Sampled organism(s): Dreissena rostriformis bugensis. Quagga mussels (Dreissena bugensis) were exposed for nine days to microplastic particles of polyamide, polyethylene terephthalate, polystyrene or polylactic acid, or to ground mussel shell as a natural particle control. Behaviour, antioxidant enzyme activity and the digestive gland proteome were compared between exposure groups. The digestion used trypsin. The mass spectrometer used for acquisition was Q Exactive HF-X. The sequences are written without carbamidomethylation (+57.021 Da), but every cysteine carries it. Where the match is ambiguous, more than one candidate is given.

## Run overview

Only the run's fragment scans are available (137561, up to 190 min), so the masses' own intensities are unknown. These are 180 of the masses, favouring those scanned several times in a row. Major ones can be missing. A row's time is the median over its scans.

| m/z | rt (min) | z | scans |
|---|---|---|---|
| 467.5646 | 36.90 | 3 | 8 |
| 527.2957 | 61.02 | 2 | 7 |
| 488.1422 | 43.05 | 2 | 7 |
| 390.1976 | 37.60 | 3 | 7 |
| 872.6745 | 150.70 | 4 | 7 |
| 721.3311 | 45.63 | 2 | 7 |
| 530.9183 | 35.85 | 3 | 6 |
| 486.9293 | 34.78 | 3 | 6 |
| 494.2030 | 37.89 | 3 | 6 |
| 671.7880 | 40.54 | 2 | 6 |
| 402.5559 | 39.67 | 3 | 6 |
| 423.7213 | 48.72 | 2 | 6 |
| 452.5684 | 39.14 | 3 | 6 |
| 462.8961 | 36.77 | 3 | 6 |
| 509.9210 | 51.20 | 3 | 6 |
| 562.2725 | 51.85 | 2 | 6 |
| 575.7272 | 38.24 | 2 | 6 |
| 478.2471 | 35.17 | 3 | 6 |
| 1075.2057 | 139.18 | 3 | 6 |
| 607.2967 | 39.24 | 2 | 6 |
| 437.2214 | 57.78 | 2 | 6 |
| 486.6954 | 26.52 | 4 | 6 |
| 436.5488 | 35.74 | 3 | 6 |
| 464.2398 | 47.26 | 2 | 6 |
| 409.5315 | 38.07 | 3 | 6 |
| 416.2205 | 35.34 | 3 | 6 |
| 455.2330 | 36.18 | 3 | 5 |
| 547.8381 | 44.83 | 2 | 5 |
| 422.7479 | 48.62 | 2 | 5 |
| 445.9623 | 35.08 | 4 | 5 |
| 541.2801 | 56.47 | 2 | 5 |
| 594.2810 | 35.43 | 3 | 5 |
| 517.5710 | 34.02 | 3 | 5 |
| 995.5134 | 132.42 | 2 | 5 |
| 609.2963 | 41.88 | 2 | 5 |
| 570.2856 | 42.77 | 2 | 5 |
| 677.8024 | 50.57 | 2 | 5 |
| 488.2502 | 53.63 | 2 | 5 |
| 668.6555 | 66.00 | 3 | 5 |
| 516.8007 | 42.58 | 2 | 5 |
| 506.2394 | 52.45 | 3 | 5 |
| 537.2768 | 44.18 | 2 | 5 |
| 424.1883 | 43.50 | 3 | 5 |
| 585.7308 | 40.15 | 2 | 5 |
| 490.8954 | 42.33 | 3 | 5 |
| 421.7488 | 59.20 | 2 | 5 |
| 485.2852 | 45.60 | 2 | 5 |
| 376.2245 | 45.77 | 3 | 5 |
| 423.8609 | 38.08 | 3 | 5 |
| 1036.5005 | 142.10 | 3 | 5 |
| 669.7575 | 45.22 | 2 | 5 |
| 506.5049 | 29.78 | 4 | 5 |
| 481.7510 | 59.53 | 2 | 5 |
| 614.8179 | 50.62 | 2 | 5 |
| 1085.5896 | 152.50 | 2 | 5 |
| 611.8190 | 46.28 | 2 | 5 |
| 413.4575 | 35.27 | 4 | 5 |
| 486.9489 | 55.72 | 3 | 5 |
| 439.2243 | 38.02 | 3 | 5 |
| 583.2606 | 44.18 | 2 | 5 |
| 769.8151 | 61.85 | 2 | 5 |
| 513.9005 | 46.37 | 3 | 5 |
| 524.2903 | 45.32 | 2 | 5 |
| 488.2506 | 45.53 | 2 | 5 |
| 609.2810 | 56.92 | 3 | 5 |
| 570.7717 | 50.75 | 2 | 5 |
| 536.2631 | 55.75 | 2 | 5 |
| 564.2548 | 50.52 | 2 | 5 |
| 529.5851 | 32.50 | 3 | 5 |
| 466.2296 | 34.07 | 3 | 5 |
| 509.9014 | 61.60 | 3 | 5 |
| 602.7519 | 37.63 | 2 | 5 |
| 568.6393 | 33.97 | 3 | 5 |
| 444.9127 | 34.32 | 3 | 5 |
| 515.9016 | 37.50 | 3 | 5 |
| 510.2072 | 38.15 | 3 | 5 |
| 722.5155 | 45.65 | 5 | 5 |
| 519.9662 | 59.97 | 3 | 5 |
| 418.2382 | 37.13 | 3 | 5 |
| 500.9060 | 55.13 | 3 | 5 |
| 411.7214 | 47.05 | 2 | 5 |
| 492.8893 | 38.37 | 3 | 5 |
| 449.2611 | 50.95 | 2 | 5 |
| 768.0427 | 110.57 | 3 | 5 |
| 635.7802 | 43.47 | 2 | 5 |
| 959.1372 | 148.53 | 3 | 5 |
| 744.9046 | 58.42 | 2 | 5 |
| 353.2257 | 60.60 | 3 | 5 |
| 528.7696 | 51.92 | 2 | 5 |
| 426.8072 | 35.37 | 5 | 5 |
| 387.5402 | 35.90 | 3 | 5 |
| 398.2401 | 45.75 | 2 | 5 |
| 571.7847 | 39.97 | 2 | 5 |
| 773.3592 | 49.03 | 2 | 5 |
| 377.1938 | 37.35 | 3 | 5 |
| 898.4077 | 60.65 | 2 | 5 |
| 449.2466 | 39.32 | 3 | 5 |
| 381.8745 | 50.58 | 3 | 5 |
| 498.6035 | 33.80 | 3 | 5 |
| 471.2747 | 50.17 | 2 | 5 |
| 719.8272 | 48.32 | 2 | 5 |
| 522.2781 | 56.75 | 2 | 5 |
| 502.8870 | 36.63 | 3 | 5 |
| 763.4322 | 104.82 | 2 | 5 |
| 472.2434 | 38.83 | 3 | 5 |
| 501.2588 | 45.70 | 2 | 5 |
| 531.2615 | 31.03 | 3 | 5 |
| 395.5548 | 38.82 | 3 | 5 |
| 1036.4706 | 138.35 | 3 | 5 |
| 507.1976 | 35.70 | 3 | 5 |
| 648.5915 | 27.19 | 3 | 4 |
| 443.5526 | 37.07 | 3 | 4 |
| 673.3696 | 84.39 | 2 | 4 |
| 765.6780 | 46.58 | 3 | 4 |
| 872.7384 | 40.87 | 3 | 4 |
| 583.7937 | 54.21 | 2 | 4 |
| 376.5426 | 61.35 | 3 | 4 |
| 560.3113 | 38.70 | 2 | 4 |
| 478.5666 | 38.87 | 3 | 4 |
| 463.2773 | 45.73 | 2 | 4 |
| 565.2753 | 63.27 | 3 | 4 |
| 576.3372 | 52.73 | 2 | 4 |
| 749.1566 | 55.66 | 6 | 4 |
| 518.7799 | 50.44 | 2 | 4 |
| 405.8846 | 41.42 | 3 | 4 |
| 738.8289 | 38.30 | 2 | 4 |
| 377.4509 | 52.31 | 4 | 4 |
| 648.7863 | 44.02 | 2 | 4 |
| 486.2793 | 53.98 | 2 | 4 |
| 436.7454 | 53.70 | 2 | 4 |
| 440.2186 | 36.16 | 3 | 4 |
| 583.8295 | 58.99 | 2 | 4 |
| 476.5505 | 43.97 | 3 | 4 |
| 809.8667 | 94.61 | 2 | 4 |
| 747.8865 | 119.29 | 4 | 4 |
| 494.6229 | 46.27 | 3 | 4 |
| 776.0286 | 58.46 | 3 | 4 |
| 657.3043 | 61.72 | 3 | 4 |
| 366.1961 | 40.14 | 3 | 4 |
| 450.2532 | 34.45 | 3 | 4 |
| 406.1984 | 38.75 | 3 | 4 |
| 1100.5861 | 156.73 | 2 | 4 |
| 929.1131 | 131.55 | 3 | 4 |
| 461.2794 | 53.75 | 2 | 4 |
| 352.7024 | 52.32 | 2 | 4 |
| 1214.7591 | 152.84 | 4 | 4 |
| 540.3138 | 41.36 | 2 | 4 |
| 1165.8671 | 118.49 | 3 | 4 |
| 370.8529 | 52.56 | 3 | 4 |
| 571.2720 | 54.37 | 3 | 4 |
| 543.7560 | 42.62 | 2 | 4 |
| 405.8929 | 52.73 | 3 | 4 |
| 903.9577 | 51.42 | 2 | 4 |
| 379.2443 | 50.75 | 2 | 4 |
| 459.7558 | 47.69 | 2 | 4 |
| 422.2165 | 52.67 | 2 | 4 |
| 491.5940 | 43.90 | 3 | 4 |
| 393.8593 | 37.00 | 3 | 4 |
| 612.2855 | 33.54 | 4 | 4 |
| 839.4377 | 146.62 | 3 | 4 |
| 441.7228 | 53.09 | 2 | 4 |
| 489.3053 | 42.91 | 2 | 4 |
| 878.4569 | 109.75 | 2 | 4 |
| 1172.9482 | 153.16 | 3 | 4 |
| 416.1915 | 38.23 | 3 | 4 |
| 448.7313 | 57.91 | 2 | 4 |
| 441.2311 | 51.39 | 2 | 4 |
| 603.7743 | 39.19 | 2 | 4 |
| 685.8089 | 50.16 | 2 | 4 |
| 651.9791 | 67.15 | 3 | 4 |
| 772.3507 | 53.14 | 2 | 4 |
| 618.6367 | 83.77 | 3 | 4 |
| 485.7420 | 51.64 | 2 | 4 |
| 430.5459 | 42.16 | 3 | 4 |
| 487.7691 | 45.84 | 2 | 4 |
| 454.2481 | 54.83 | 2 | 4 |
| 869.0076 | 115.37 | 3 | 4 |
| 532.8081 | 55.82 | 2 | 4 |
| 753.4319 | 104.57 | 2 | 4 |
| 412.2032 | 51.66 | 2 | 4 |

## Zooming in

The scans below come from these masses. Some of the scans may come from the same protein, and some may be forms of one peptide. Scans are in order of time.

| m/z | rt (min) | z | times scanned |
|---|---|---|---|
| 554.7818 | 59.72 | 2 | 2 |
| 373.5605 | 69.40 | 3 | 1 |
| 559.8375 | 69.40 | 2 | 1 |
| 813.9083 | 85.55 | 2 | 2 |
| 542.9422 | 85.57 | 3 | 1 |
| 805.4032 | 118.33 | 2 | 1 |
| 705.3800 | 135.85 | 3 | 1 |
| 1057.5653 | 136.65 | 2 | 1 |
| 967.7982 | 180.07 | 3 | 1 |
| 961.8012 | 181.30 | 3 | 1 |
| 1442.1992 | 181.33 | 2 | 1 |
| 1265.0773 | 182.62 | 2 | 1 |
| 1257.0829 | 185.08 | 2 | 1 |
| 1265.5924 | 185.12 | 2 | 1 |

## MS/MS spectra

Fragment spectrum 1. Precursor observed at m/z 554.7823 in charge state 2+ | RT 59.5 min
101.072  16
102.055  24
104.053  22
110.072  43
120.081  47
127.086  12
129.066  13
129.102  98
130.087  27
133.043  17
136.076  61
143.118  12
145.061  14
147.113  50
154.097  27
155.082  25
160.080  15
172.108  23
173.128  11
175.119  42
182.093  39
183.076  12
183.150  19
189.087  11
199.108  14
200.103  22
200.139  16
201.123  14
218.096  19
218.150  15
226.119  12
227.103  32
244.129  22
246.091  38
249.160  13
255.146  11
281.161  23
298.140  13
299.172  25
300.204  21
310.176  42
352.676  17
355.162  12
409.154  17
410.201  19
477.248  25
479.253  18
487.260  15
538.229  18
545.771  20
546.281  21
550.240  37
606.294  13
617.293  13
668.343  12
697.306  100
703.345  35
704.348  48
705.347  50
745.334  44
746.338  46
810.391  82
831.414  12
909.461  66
Candidate sequences:
1. QAVIFCNTR | near certain, 99%
From: RNA helicase (DPMN_140832, A0A9D4G8B3, Dreissena polymorpha)
Peak labels: 175.119 = y(1), 550.240 = y(4), 697.306 = y(5), 810.391 = y(6), 909.461 = y(7), 200.103 = b(2), 299.172 = b(3), 182.093 = b(2)-H2O, 183.076 = b(2)-NH3, 281.161 = b(3)-H2O, 101.072 = a(1), 172.108 = a(2), 545.771 = precursor-H2O 2+, 120.081 = imm(F), 133.043 = imm(C(cam))

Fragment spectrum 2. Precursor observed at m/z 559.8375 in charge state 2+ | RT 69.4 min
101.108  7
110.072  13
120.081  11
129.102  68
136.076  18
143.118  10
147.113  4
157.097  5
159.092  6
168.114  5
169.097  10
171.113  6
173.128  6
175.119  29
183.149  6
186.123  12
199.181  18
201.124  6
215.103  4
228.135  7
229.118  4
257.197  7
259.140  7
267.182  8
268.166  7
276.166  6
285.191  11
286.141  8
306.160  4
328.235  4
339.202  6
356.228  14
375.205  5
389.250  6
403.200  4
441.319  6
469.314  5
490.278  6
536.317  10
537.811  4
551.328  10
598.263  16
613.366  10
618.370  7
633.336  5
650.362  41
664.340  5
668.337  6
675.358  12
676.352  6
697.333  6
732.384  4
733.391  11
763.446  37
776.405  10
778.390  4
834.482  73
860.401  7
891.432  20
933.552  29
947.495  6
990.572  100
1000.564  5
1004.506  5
Candidate sequences:
1. KGVAINFITR | near certain, 99%
From: RNA helicase (DPMN_140832, A0A9D4G8B3, Dreissena polymorpha)
Peak labels: 175.119 = y(1), 276.166 = y(2), 389.250 = y(3), 536.317 = y(4), 650.362 = y(5), 763.446 = y(6), 834.482 = y(7), 933.552 = y(8), 990.572 = y(9), 186.123 = b(2), 285.191 = b(3), 356.228 = b(4), 469.314 = b(5), 259.140 = y(2)-NH3, 633.336 = y(5)-NH3, 168.114 = b(2)-H2O, 169.097 = b(2)-NH3, 267.182 = b(3)-H2O, 268.166 = b(3)-NH3, 339.202 = b(4)-NH3, 101.108 = a(1), 257.197 = a(3), 328.235 = a(4), 441.319 = a(5), 551.328 = precursor-NH3 2+, 129.102 = internal GV-CO, 143.118 = internal VA-CO, 157.097 = internal GV, 171.113 = internal VA, 228.135 = internal IN, 375.205 = internal INF, 120.081 = imm(F)

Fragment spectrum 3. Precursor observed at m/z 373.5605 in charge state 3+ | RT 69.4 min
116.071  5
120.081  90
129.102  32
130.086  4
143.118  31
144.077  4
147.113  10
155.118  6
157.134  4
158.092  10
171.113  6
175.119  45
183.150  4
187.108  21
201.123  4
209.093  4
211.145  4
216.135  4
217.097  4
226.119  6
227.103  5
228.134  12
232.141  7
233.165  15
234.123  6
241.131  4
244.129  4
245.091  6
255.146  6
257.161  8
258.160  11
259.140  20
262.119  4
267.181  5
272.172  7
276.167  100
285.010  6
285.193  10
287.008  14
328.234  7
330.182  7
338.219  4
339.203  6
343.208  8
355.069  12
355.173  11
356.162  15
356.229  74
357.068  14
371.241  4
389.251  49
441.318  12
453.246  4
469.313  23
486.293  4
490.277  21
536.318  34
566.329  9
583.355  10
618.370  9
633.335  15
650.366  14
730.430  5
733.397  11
Same neutral mass as scan 2, at another charge and at about the same time. Shared peaks include that scan's b(3), b(4), b(5), y(1), y(2), y(3), y(4) and y(5).
Candidate sequences:
1. KGVAINFITR | near certain, 99%
From: RNA helicase (DPMN_140832, A0A9D4G8B3, Dreissena polymorpha)
Peak labels: 175.119 = y(1), 276.167 = y(2), 389.251 = y(3), 536.318 = y(4), 650.366 = y(5), 285.193 = b(3), 356.229 = b(4), 469.313 = b(5), 583.355 = b(6), 730.430 = b(7), 158.092 = y(1)-NH3, 258.160 = y(2)-H2O, 259.140 = y(2)-NH3, 371.241 = y(3)-H2O, 633.335 = y(5)-NH3, 267.181 = b(3)-H2O, 338.219 = b(4)-H2O, 339.203 = b(4)-NH3, 566.329 = b(6)-NH3, 328.234 = a(4), 441.318 = a(5), 143.118 = internal VA-CO, 171.113 = internal VA, 228.134 = internal IN, 234.123 = internal NF-CO, 262.119 = internal NF, 120.081 = imm(F)

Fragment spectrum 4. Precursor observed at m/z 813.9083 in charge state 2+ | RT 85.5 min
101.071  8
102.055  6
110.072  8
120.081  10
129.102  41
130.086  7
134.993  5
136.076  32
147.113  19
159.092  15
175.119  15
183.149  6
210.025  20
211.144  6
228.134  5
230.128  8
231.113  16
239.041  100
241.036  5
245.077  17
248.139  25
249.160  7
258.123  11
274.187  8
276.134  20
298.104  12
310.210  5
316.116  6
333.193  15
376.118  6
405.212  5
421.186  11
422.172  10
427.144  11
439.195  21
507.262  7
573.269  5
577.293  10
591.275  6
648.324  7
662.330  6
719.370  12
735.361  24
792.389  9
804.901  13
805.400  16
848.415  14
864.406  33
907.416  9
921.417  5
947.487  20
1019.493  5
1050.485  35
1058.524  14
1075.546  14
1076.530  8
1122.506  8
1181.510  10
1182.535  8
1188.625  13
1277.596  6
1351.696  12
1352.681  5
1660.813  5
Candidate sequences:
1. QFYIQVEKEEWK | near certain, 99%
From: RNA helicase (DPMN_140832, A0A9D4G8B3, Dreissena polymorpha)
Peak labels: 147.113 = y(1), 333.193 = y(2), 591.275 = y(4), 719.370 = y(5), 848.415 = y(6), 947.487 = y(7), 1075.546 = y(8), 1188.625 = y(9), 1351.696 = y(10), 276.134 = b(2), 439.195 = b(3), 129.102 = y(1)-H2O, 130.086 = y(1)-NH3, 573.269 = y(4)-H2O, 1058.524 = y(8)-NH3, 258.123 = b(2)-H2O, 421.186 = b(3)-H2O, 422.172 = b(3)-NH3, 662.330 = b(5)-H2O, 1277.596 = b(10)-NH3, 101.071 = a(1), 248.139 = a(2), 804.901 = precursor-H2O 2+, 805.400 = precursor-NH3 2+, 228.134 = internal QV, 405.212 = internal YIQ, 102.055 = imm(E), 120.081 = imm(F), 136.076 = imm(Y), 159.092 = imm(W)

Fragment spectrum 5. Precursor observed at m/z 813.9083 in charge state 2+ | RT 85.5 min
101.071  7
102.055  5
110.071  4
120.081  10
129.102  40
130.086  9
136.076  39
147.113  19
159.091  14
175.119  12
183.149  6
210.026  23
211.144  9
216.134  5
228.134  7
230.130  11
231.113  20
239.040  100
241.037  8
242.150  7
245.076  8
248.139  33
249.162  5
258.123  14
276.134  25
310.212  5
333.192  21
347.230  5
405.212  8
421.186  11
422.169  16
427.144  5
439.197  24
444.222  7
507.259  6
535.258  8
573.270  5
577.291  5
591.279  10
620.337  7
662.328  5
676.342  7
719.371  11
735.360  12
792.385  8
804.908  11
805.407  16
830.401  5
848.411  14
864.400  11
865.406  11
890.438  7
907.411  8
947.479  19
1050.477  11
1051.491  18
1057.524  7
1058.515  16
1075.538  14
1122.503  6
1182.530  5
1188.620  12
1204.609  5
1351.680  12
The same precursor as scan 4 and at about the same time. The peaks in common include scan 4's y(2), y(4), y(5), y(6), y(7), y(8), y(9) and y(10).
Candidate sequences:
1. QFYIQVEKEEWK | near certain, 99%
From: RNA helicase (DPMN_140832, A0A9D4G8B3, Dreissena polymorpha)
Peak labels: 147.113 = y(1), 333.192 = y(2), 591.279 = y(4), 719.371 = y(5), 848.411 = y(6), 947.479 = y(7), 1075.538 = y(8), 1188.620 = y(9), 1351.680 = y(10), 676.342 = y(10) 2+, 276.134 = b(2), 439.197 = b(3), 129.102 = y(1)-H2O, 130.086 = y(1)-NH3, 444.222 = y(3)-H2O, 573.270 = y(4)-H2O, 830.401 = y(6)-H2O, 1057.524 = y(8)-H2O, 1058.515 = y(8)-NH3, 258.123 = b(2)-H2O, 421.186 = b(3)-H2O, 422.169 = b(3)-NH3, 535.258 = b(4)-NH3, 662.328 = b(5)-H2O, 890.438 = b(7)-H2O, 101.071 = a(1), 248.139 = a(2), 804.908 = precursor-H2O 2+, 805.407 = precursor-NH3 2+, 228.134 = internal QV, 242.150 = internal IQ, 405.212 = internal YIQ, 102.055 = imm(E), 120.081 = imm(F), 136.076 = imm(Y), 159.091 = imm(W)

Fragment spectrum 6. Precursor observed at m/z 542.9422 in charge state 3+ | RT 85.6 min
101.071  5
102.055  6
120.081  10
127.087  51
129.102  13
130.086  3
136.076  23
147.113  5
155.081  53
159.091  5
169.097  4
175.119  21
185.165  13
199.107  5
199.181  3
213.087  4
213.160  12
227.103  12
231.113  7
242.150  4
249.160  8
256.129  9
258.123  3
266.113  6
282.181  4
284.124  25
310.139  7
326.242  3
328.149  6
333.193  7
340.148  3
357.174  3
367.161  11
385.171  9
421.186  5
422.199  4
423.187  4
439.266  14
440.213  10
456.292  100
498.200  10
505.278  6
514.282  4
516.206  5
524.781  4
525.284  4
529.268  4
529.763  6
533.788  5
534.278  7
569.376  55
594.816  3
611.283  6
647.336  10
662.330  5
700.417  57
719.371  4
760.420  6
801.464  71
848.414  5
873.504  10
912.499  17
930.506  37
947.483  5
The same neutral mass as scan 4, at another charge and at about the same time. The peaks in common include scan 4's y(1), y(2), y(5), y(6) and y(7).
Candidate sequences:
1. QFYIQVEKEEWK | very likely, 90%
From: RNA helicase (DPMN_140832, A0A9D4G8B3, Dreissena polymorpha)
Peak labels: 147.113 = y(1), 333.193 = y(2), 719.371 = y(5), 848.414 = y(6), 947.483 = y(7), 594.816 = y(9) 2+, 129.102 = y(1)-H2O, 130.086 = y(1)-NH3, 529.268 = y(8)-H2O 2+, 529.763 = y(8)-NH3 2+, 258.123 = b(2)-H2O, 421.186 = b(3)-H2O, 662.330 = b(5)-H2O, 101.071 = a(1), 102.055 = imm(E), 120.081 = imm(F), 136.076 = imm(Y), 159.091 = imm(W)
Apparently also in the isolation window: GPETMIPAIR [z=2] - 155.081 = b(2), 175.119 = y(1), 284.124 = b(3), 385.171 = b(4), 456.292 = y(4), 569.376 = y(5), 700.417 = y(6), 801.464 = y(7), 930.506 = y(8)

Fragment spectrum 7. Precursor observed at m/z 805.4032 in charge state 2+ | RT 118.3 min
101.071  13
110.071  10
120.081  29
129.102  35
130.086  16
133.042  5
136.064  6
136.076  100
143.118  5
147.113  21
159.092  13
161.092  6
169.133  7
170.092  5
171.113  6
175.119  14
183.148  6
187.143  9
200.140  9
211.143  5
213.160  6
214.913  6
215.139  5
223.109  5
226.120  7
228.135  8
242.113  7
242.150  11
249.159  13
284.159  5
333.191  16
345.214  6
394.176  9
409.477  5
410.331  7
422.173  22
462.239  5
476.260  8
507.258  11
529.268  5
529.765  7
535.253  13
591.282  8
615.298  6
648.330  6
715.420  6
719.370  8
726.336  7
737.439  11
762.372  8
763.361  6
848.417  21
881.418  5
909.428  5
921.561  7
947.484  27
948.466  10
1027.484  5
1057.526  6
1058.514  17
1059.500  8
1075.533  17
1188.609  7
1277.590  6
Against scan 4, this peptide measures about 17.01 Da lighter. The peaks in common include that scan's y(1), y(2), y(4), y(5), y(6), y(7), y(8) and y(9).
Candidate sequences:
1. (pyro)-QFYIQVEKEEWK | very likely, 90%
From: RNA helicase (DPMN_140832, A0A9D4G8B3, Dreissena polymorpha)
Peak labels: 147.113 = y(1), 333.191 = y(2), 462.239 = y(3), 591.282 = y(4), 719.370 = y(5), 848.417 = y(6), 947.484 = y(7), 1075.533 = y(8), 1188.609 = y(9), 422.173 = b(3), 535.253 = b(4), 762.372 = b(6), 1277.590 = b(10), 129.102 = y(1)-H2O, 130.086 = y(1)-NH3, 1057.526 = y(8)-H2O, 1058.514 = y(8)-NH3, 529.268 = y(8)-H2O 2+, 529.765 = y(8)-NH3 2+, 394.176 = a(3), 507.258 = a(4), 200.140 = internal QV-CO, 228.135 = internal QV, 242.150 = internal IQ, 101.071 = imm(Q), 120.081 = imm(F), 136.076 = imm(Y), 159.092 = imm(W)

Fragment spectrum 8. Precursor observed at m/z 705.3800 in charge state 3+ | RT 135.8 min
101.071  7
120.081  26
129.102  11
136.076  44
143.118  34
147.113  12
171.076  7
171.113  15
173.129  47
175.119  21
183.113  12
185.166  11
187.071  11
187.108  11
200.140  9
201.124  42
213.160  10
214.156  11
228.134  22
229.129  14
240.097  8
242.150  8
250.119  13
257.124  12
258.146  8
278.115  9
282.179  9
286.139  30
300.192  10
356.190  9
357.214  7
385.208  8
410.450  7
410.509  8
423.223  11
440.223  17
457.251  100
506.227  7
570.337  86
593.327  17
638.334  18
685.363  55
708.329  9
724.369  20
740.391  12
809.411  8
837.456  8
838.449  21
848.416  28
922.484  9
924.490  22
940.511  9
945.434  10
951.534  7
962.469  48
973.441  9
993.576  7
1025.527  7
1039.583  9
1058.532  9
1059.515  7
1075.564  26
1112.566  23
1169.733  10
Candidate sequences:
1. GIDVQQVSLVINYDLPANR | near certain, 99%
From: RNA helicase (DPMN_140832, A0A9D4G8B3, Dreissena polymorpha)
Peak labels: 175.119 = y(1), 457.251 = y(4), 229.129 = y(4) 2+, 570.337 = y(5), 685.363 = y(6), 962.469 = y(8), 171.113 = b(2), 286.139 = b(3), 385.208 = b(4), 740.391 = b(7), 940.511 = b(9), 1039.583 = b(10), 440.223 = y(4)-NH3, 945.434 = y(8)-NH3, 1058.532 = y(9)-NH3, 809.411 = b(8)-H2O, 143.118 = a(2), 258.146 = a(3), 357.214 = a(4), 173.129 = internal SL-CO, 183.113 = internal SL-H2O, 185.166 = internal LV-CO, 187.108 = internal VS, 200.140 = internal VQ-CO, 201.124 = internal SL, 213.160 = internal LV, 228.134 = internal VQ, 250.119 = internal NY-CO, 257.124 = internal QQ, 278.115 = internal NY, 282.179 = internal LPA, 300.192 = internal VSL, 356.190 = internal VQQ, 506.227 = internal INYD, 101.071 = imm(Q), 136.076 = imm(Y)

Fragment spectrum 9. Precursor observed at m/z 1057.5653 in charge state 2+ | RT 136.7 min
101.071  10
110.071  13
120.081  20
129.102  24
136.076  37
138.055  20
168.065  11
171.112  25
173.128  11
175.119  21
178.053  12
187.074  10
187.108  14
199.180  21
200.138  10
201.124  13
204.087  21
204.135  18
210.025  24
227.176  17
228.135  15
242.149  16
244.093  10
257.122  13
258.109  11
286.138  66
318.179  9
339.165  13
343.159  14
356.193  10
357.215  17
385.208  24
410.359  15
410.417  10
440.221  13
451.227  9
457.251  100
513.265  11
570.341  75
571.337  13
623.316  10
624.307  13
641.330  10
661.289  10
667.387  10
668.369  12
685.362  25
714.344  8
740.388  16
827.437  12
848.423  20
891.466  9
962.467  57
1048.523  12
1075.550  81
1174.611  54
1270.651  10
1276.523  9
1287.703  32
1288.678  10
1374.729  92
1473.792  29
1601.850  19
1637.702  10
The same neutral mass as scan 8, at another charge. Shared peaks include that scan's b(3), b(4), b(7), y(1), y(4), y(5), y(6) and y(8).
Candidate sequences:
1. GIDVQQVSLVINYDLPANR | near certain, 99%
From: RNA helicase (DPMN_140832, A0A9D4G8B3, Dreissena polymorpha)
Peak labels: 175.119 = y(1), 457.251 = y(4), 570.341 = y(5), 685.362 = y(6), 848.423 = y(7), 962.467 = y(8), 1075.550 = y(9), 1174.611 = y(10), 1287.703 = y(11), 1374.729 = y(12), 1473.792 = y(13), 1601.850 = y(14), 171.112 = b(2), 286.138 = b(3), 385.208 = b(4), 513.265 = b(5), 641.330 = b(6), 740.388 = b(7), 440.221 = y(4)-NH3, 623.316 = b(6)-H2O, 357.215 = a(4), 173.128 = internal SL-CO, 187.108 = internal VS, 200.138 = internal VQ-CO, 201.124 = internal SL, 228.135 = internal VQ, 257.122 = internal QQ, 343.159 = internal DVQ, 356.193 = internal VQQ, 101.071 = imm(Q), 136.076 = imm(Y)

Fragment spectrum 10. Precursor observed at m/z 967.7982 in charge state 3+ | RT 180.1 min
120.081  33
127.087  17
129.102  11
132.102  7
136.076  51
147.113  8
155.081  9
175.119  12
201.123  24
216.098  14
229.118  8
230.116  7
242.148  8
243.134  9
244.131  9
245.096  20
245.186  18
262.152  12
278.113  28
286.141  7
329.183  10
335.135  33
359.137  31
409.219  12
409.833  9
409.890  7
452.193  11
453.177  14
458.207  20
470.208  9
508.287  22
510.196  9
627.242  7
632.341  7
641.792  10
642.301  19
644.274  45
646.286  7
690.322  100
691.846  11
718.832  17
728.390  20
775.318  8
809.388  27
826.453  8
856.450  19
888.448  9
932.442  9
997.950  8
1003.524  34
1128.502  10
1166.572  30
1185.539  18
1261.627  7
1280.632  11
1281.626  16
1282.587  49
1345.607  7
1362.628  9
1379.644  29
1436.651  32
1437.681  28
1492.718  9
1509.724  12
Candidate sequences:
1. TLRDIEQFYNTQIEEMPM(ox)NVADLI via the M+2 peak | likely, 75%
2. TLRDIEQFYNTQIEEMP(ox)MNVADLI via the M+2 peak | long shot, 10%
Positional isomers that this scan does not fully resolve.
From: RNA helicase (DPMN_140832, A0A9D4G8B3, Dreissena polymorpha)
Peak labels under the best match: 132.102 = y(1), 245.186 = y(2), 888.448 = y(8), 728.390 = b(6), 856.450 = b(7), 1003.524 = b(8), 1166.572 = b(9), 1280.632 = b(10), 1509.724 = b(12), 1128.502 = b(18) 2+, 1185.539 = b(19) 2+, 1492.718 = b(12)-NH3, 932.442 = b(15)-NH3 2+, 997.950 = b(16)-NH3 2+, 286.141 = internal VAD, 359.137 = internal PM(ox)N, 458.207 = internal PM(ox)NV, 644.274 = internal PM(ox)NVAD, 120.081 = imm(F), 136.076 = imm(Y), 1281.626 = b(10) isotope

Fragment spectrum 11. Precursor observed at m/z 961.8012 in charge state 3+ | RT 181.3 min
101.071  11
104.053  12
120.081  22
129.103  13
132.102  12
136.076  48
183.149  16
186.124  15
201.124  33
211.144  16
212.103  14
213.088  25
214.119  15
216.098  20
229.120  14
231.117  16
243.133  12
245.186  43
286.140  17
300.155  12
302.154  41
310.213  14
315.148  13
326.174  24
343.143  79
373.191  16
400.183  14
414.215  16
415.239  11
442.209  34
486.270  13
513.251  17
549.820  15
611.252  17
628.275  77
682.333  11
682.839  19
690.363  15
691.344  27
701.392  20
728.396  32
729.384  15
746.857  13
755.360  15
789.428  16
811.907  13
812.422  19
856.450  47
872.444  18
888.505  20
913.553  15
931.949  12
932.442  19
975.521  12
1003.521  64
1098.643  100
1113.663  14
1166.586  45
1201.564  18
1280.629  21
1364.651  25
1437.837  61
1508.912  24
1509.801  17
Candidate sequences:
1. TLRDIEQFYNTQIEEMPMNVADLI | near certain, 99%
From: RNA helicase (DPMN_140832, A0A9D4G8B3, Dreissena polymorpha)
Peak labels: 132.102 = y(1), 245.186 = y(2), 872.444 = y(8), 186.124 = b(3) 2+, 486.270 = b(4), 728.396 = b(6), 856.450 = b(7), 1003.521 = b(8), 1166.586 = b(9), 1280.629 = b(10), 691.344 = b(11) 2+, 755.360 = b(12) 2+, 811.907 = b(13) 2+, 1364.651 = b(11)-NH3, 682.333 = b(11)-H2O 2+, 682.839 = b(11)-NH3 2+, 746.857 = b(12)-NH3 2+, 931.949 = b(15)-H2O 2+, 932.442 = b(15)-NH3 2+, 975.521 = a(8), 286.140 = internal VAD, 300.155 = internal ADL, 343.143 = internal PMN, 400.183 = internal NVAD, 442.209 = internal PMNV, 513.251 = internal PMNVA, 628.275 = internal PMNVAD, 101.071 = imm(Q), 104.053 = imm(M), 120.081 = imm(F), 136.076 = imm(Y)
Apparently also in the isolation window: MVAIAPNLTVLVGELVGAR [z=2] - 231.117 = b(2), 302.154 = b(3), 415.239 = b(4), 701.392 = y(7), 913.553 = y(9), 1113.663 = y(11), 1437.837 = y(14)

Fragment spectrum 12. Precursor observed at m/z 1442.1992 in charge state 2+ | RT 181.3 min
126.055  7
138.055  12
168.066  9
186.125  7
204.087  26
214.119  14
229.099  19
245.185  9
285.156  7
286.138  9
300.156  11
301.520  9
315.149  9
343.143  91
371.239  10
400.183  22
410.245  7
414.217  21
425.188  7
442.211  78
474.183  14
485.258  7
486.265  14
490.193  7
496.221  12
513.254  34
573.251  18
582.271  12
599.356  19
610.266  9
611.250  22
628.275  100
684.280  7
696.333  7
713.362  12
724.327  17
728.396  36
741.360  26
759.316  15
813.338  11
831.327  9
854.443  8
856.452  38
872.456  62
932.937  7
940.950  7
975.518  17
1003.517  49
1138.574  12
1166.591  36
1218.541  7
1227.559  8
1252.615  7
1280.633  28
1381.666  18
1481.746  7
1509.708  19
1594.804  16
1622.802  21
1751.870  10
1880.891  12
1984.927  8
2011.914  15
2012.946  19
The same neutral mass as scan 11, at another charge and at about the same time. Shared peaks include scan 11's b(4), b(6), b(7), b(8), b(9), b(10), y(2) and y(8).
Candidate sequences:
1. TLRDIEQFYNTQIEEMPMNVADLI | near certain, 99%
From: RNA helicase (DPMN_140832, A0A9D4G8B3, Dreissena polymorpha)
Peak labels: 245.185 = y(2), 872.456 = y(8), 371.239 = b(3), 486.265 = b(4), 599.356 = b(5), 728.396 = b(6), 856.452 = b(7), 1003.517 = b(8), 1166.591 = b(9), 1280.633 = b(10), 1381.666 = b(11), 1509.708 = b(12), 1622.802 = b(13), 1751.870 = b(14), 1880.891 = b(15), 940.950 = b(15) 2+, 2011.914 = b(16), 854.443 = y(8)-H2O, 1218.541 = b(20)-NH3 2+, 975.518 = a(8), 285.156 = internal NVA, 286.138 = internal VAD, 300.156 = internal ADL, 343.143 = internal PMN, 400.183 = internal NVAD, 442.211 = internal PMNV, 474.183 = internal MPMN, 628.275 = internal PMNVAD

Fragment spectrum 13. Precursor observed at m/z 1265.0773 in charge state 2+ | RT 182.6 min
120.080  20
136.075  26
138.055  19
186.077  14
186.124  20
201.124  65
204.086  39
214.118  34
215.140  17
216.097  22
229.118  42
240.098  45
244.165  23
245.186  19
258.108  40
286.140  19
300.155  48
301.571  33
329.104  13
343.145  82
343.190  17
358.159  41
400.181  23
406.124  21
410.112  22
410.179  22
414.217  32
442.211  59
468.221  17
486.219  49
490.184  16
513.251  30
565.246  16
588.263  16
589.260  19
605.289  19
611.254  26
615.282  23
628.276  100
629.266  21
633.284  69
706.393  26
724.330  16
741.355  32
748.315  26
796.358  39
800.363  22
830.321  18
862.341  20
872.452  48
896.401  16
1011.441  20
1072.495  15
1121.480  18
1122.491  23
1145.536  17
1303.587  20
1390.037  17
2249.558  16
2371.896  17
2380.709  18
Candidate sequences:
1. DIEQFYNTQIEEM(ox)PMNVADLI | very likely, 90%
From: RNA helicase (DPMN_140832, A0A9D4G8B3, Dreissena polymorpha)
Peak labels: 245.186 = y(2), 872.452 = y(8), 229.118 = b(2), 358.159 = b(3), 486.219 = b(4), 633.284 = b(5), 1011.441 = b(8), 615.282 = b(5)-H2O, 1121.480 = b(9)-H2O, 201.124 = a(2), 605.289 = a(5), 286.140 = internal VAD, 300.155 = internal ADL, 343.145 = internal PMN, 400.181 = internal NVAD, 406.124 = internal EEM(ox), 442.211 = internal PMNV, 513.251 = internal PMNVA, 628.276 = internal PMNVAD, 120.080 = imm(F), 136.075 = imm(Y), 1122.491 = b(9)-H2O isotope

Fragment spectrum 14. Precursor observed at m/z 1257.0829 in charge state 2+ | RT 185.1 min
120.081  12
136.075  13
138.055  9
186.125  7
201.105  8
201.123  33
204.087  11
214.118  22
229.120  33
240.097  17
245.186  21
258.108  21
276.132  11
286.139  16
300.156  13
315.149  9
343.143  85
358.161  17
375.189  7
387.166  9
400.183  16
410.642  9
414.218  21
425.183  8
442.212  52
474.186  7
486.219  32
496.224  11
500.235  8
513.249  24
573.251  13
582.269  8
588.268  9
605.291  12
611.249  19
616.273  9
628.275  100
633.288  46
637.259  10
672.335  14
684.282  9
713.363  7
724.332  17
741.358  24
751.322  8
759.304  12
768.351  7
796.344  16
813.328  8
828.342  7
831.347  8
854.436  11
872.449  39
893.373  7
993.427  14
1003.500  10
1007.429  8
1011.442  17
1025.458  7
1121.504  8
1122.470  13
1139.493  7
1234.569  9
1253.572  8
Against scan 13, this peptide measures about 15.99 Da lighter. Recurring here: scan 13's b(2), b(3), b(4), b(5), b(8), y(2) and y(8).
Candidate sequences:
1. DIEQFYNTQIEEMPMNVADLI | near certain, 99%
From: RNA helicase (DPMN_140832, A0A9D4G8B3, Dreissena polymorpha)
Peak labels: 245.186 = y(2), 872.449 = y(8), 1003.500 = y(9), 229.120 = b(2), 358.161 = b(3), 486.219 = b(4), 633.288 = b(5), 796.344 = b(6), 1011.442 = b(8), 1139.493 = b(9), 854.436 = y(8)-H2O, 616.273 = b(5)-NH3, 893.373 = b(7)-NH3, 993.427 = b(8)-H2O, 1121.504 = b(9)-H2O, 1122.470 = b(9)-NH3, 1234.569 = b(10)-H2O, 201.123 = a(2), 605.291 = a(5), 768.351 = a(6), 286.139 = internal VAD, 300.156 = internal ADL, 343.143 = internal PMN, 400.183 = internal NVAD, 425.183 = internal FYN, 442.212 = internal PMNV, 474.186 = internal MPMN, 500.235 = internal QIEE, 513.249 = internal PMNVA, 628.275 = internal PMNVAD, 120.081 = imm(F), 136.075 = imm(Y)

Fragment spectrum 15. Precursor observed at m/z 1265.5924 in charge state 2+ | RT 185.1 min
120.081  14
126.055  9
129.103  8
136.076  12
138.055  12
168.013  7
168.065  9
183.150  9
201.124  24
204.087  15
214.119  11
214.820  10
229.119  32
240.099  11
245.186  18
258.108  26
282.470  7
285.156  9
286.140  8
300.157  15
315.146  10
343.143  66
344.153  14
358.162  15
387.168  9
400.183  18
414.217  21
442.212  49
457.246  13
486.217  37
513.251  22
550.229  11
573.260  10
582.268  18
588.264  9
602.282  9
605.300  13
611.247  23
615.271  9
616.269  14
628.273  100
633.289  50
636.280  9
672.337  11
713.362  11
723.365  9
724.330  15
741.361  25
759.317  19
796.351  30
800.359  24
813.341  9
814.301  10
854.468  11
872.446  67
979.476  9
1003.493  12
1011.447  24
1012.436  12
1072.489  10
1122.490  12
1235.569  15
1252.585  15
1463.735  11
Candidate sequences:
1. DIEQFYNTQIEEM(ox)PMNVADLI via the M+1 peak | very likely, 85%
From: RNA helicase (DPMN_140832, A0A9D4G8B3, Dreissena polymorpha)
Peak labels: 245.186 = y(2), 872.446 = y(8), 229.119 = b(2), 358.162 = b(3), 486.217 = b(4), 633.289 = b(5), 796.351 = b(6), 1011.447 = b(8), 1252.585 = b(10), 615.271 = b(5)-H2O, 616.269 = b(5)-NH3, 1122.490 = b(9)-NH3, 1235.569 = b(10)-NH3, 201.124 = a(2), 285.156 = internal NVA, 286.140 = internal VAD, 300.157 = internal ADL, 343.143 = internal PMN, 400.183 = internal NVAD, 442.212 = internal PMNV, 513.251 = internal PMNVA, 628.273 = internal PMNVAD, 120.081 = imm(F), 136.076 = imm(Y)

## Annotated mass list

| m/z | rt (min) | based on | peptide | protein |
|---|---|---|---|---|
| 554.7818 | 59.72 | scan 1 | QAVIFCNTR | RNA helicase (A0A9D4G8B3) |
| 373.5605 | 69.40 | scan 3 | KGVAINFITR | RNA helicase (A0A9D4G8B3) |
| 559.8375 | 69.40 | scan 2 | KGVAINFITR | RNA helicase (A0A9D4G8B3) |
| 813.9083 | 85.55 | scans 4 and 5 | QFYIQVEKEEWK | RNA helicase (A0A9D4G8B3) |
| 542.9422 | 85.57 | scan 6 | QFYIQVEKEEWK | RNA helicase (A0A9D4G8B3) |
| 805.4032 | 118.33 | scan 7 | (pyro)-QFYIQVEKEEWK | RNA helicase (A0A9D4G8B3) |
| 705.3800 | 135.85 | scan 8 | GIDVQQVSLVINYDLPANR | RNA helicase (A0A9D4G8B3) |
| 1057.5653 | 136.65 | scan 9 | GIDVQQVSLVINYDLPANR | RNA helicase (A0A9D4G8B3) |
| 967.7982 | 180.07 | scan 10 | TLRDIEQFYNTQIEEMPM(ox)NVADLI via the M+2 peak (site uncertain) | RNA helicase (A0A9D4G8B3) |
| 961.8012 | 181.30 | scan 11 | TLRDIEQFYNTQIEEMPMNVADLI | RNA helicase (A0A9D4G8B3) |
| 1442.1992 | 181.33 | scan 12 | TLRDIEQFYNTQIEEMPMNVADLI | RNA helicase (A0A9D4G8B3) |
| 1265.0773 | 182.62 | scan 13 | DIEQFYNTQIEEM(ox)PMNVADLI | RNA helicase (A0A9D4G8B3) |
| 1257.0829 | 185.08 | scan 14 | DIEQFYNTQIEEMPMNVADLI | RNA helicase (A0A9D4G8B3) |
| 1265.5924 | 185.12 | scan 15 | DIEQFYNTQIEEM(ox)PMNVADLI via the M+1 peak | RNA helicase (A0A9D4G8B3) |

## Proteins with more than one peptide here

- Scans 1, 2, 3, 4, 5, 6, 7, 8, 9, 10, 11, 12, 13, 14 and 15: 6 peptides of RNA helicase (DPMN_140832, A0A9D4G8B3, Dreissena polymorpha). These scans cover residues 251-262, 277-285, 338-356, 372-381 and 386-409 of its 409 residues.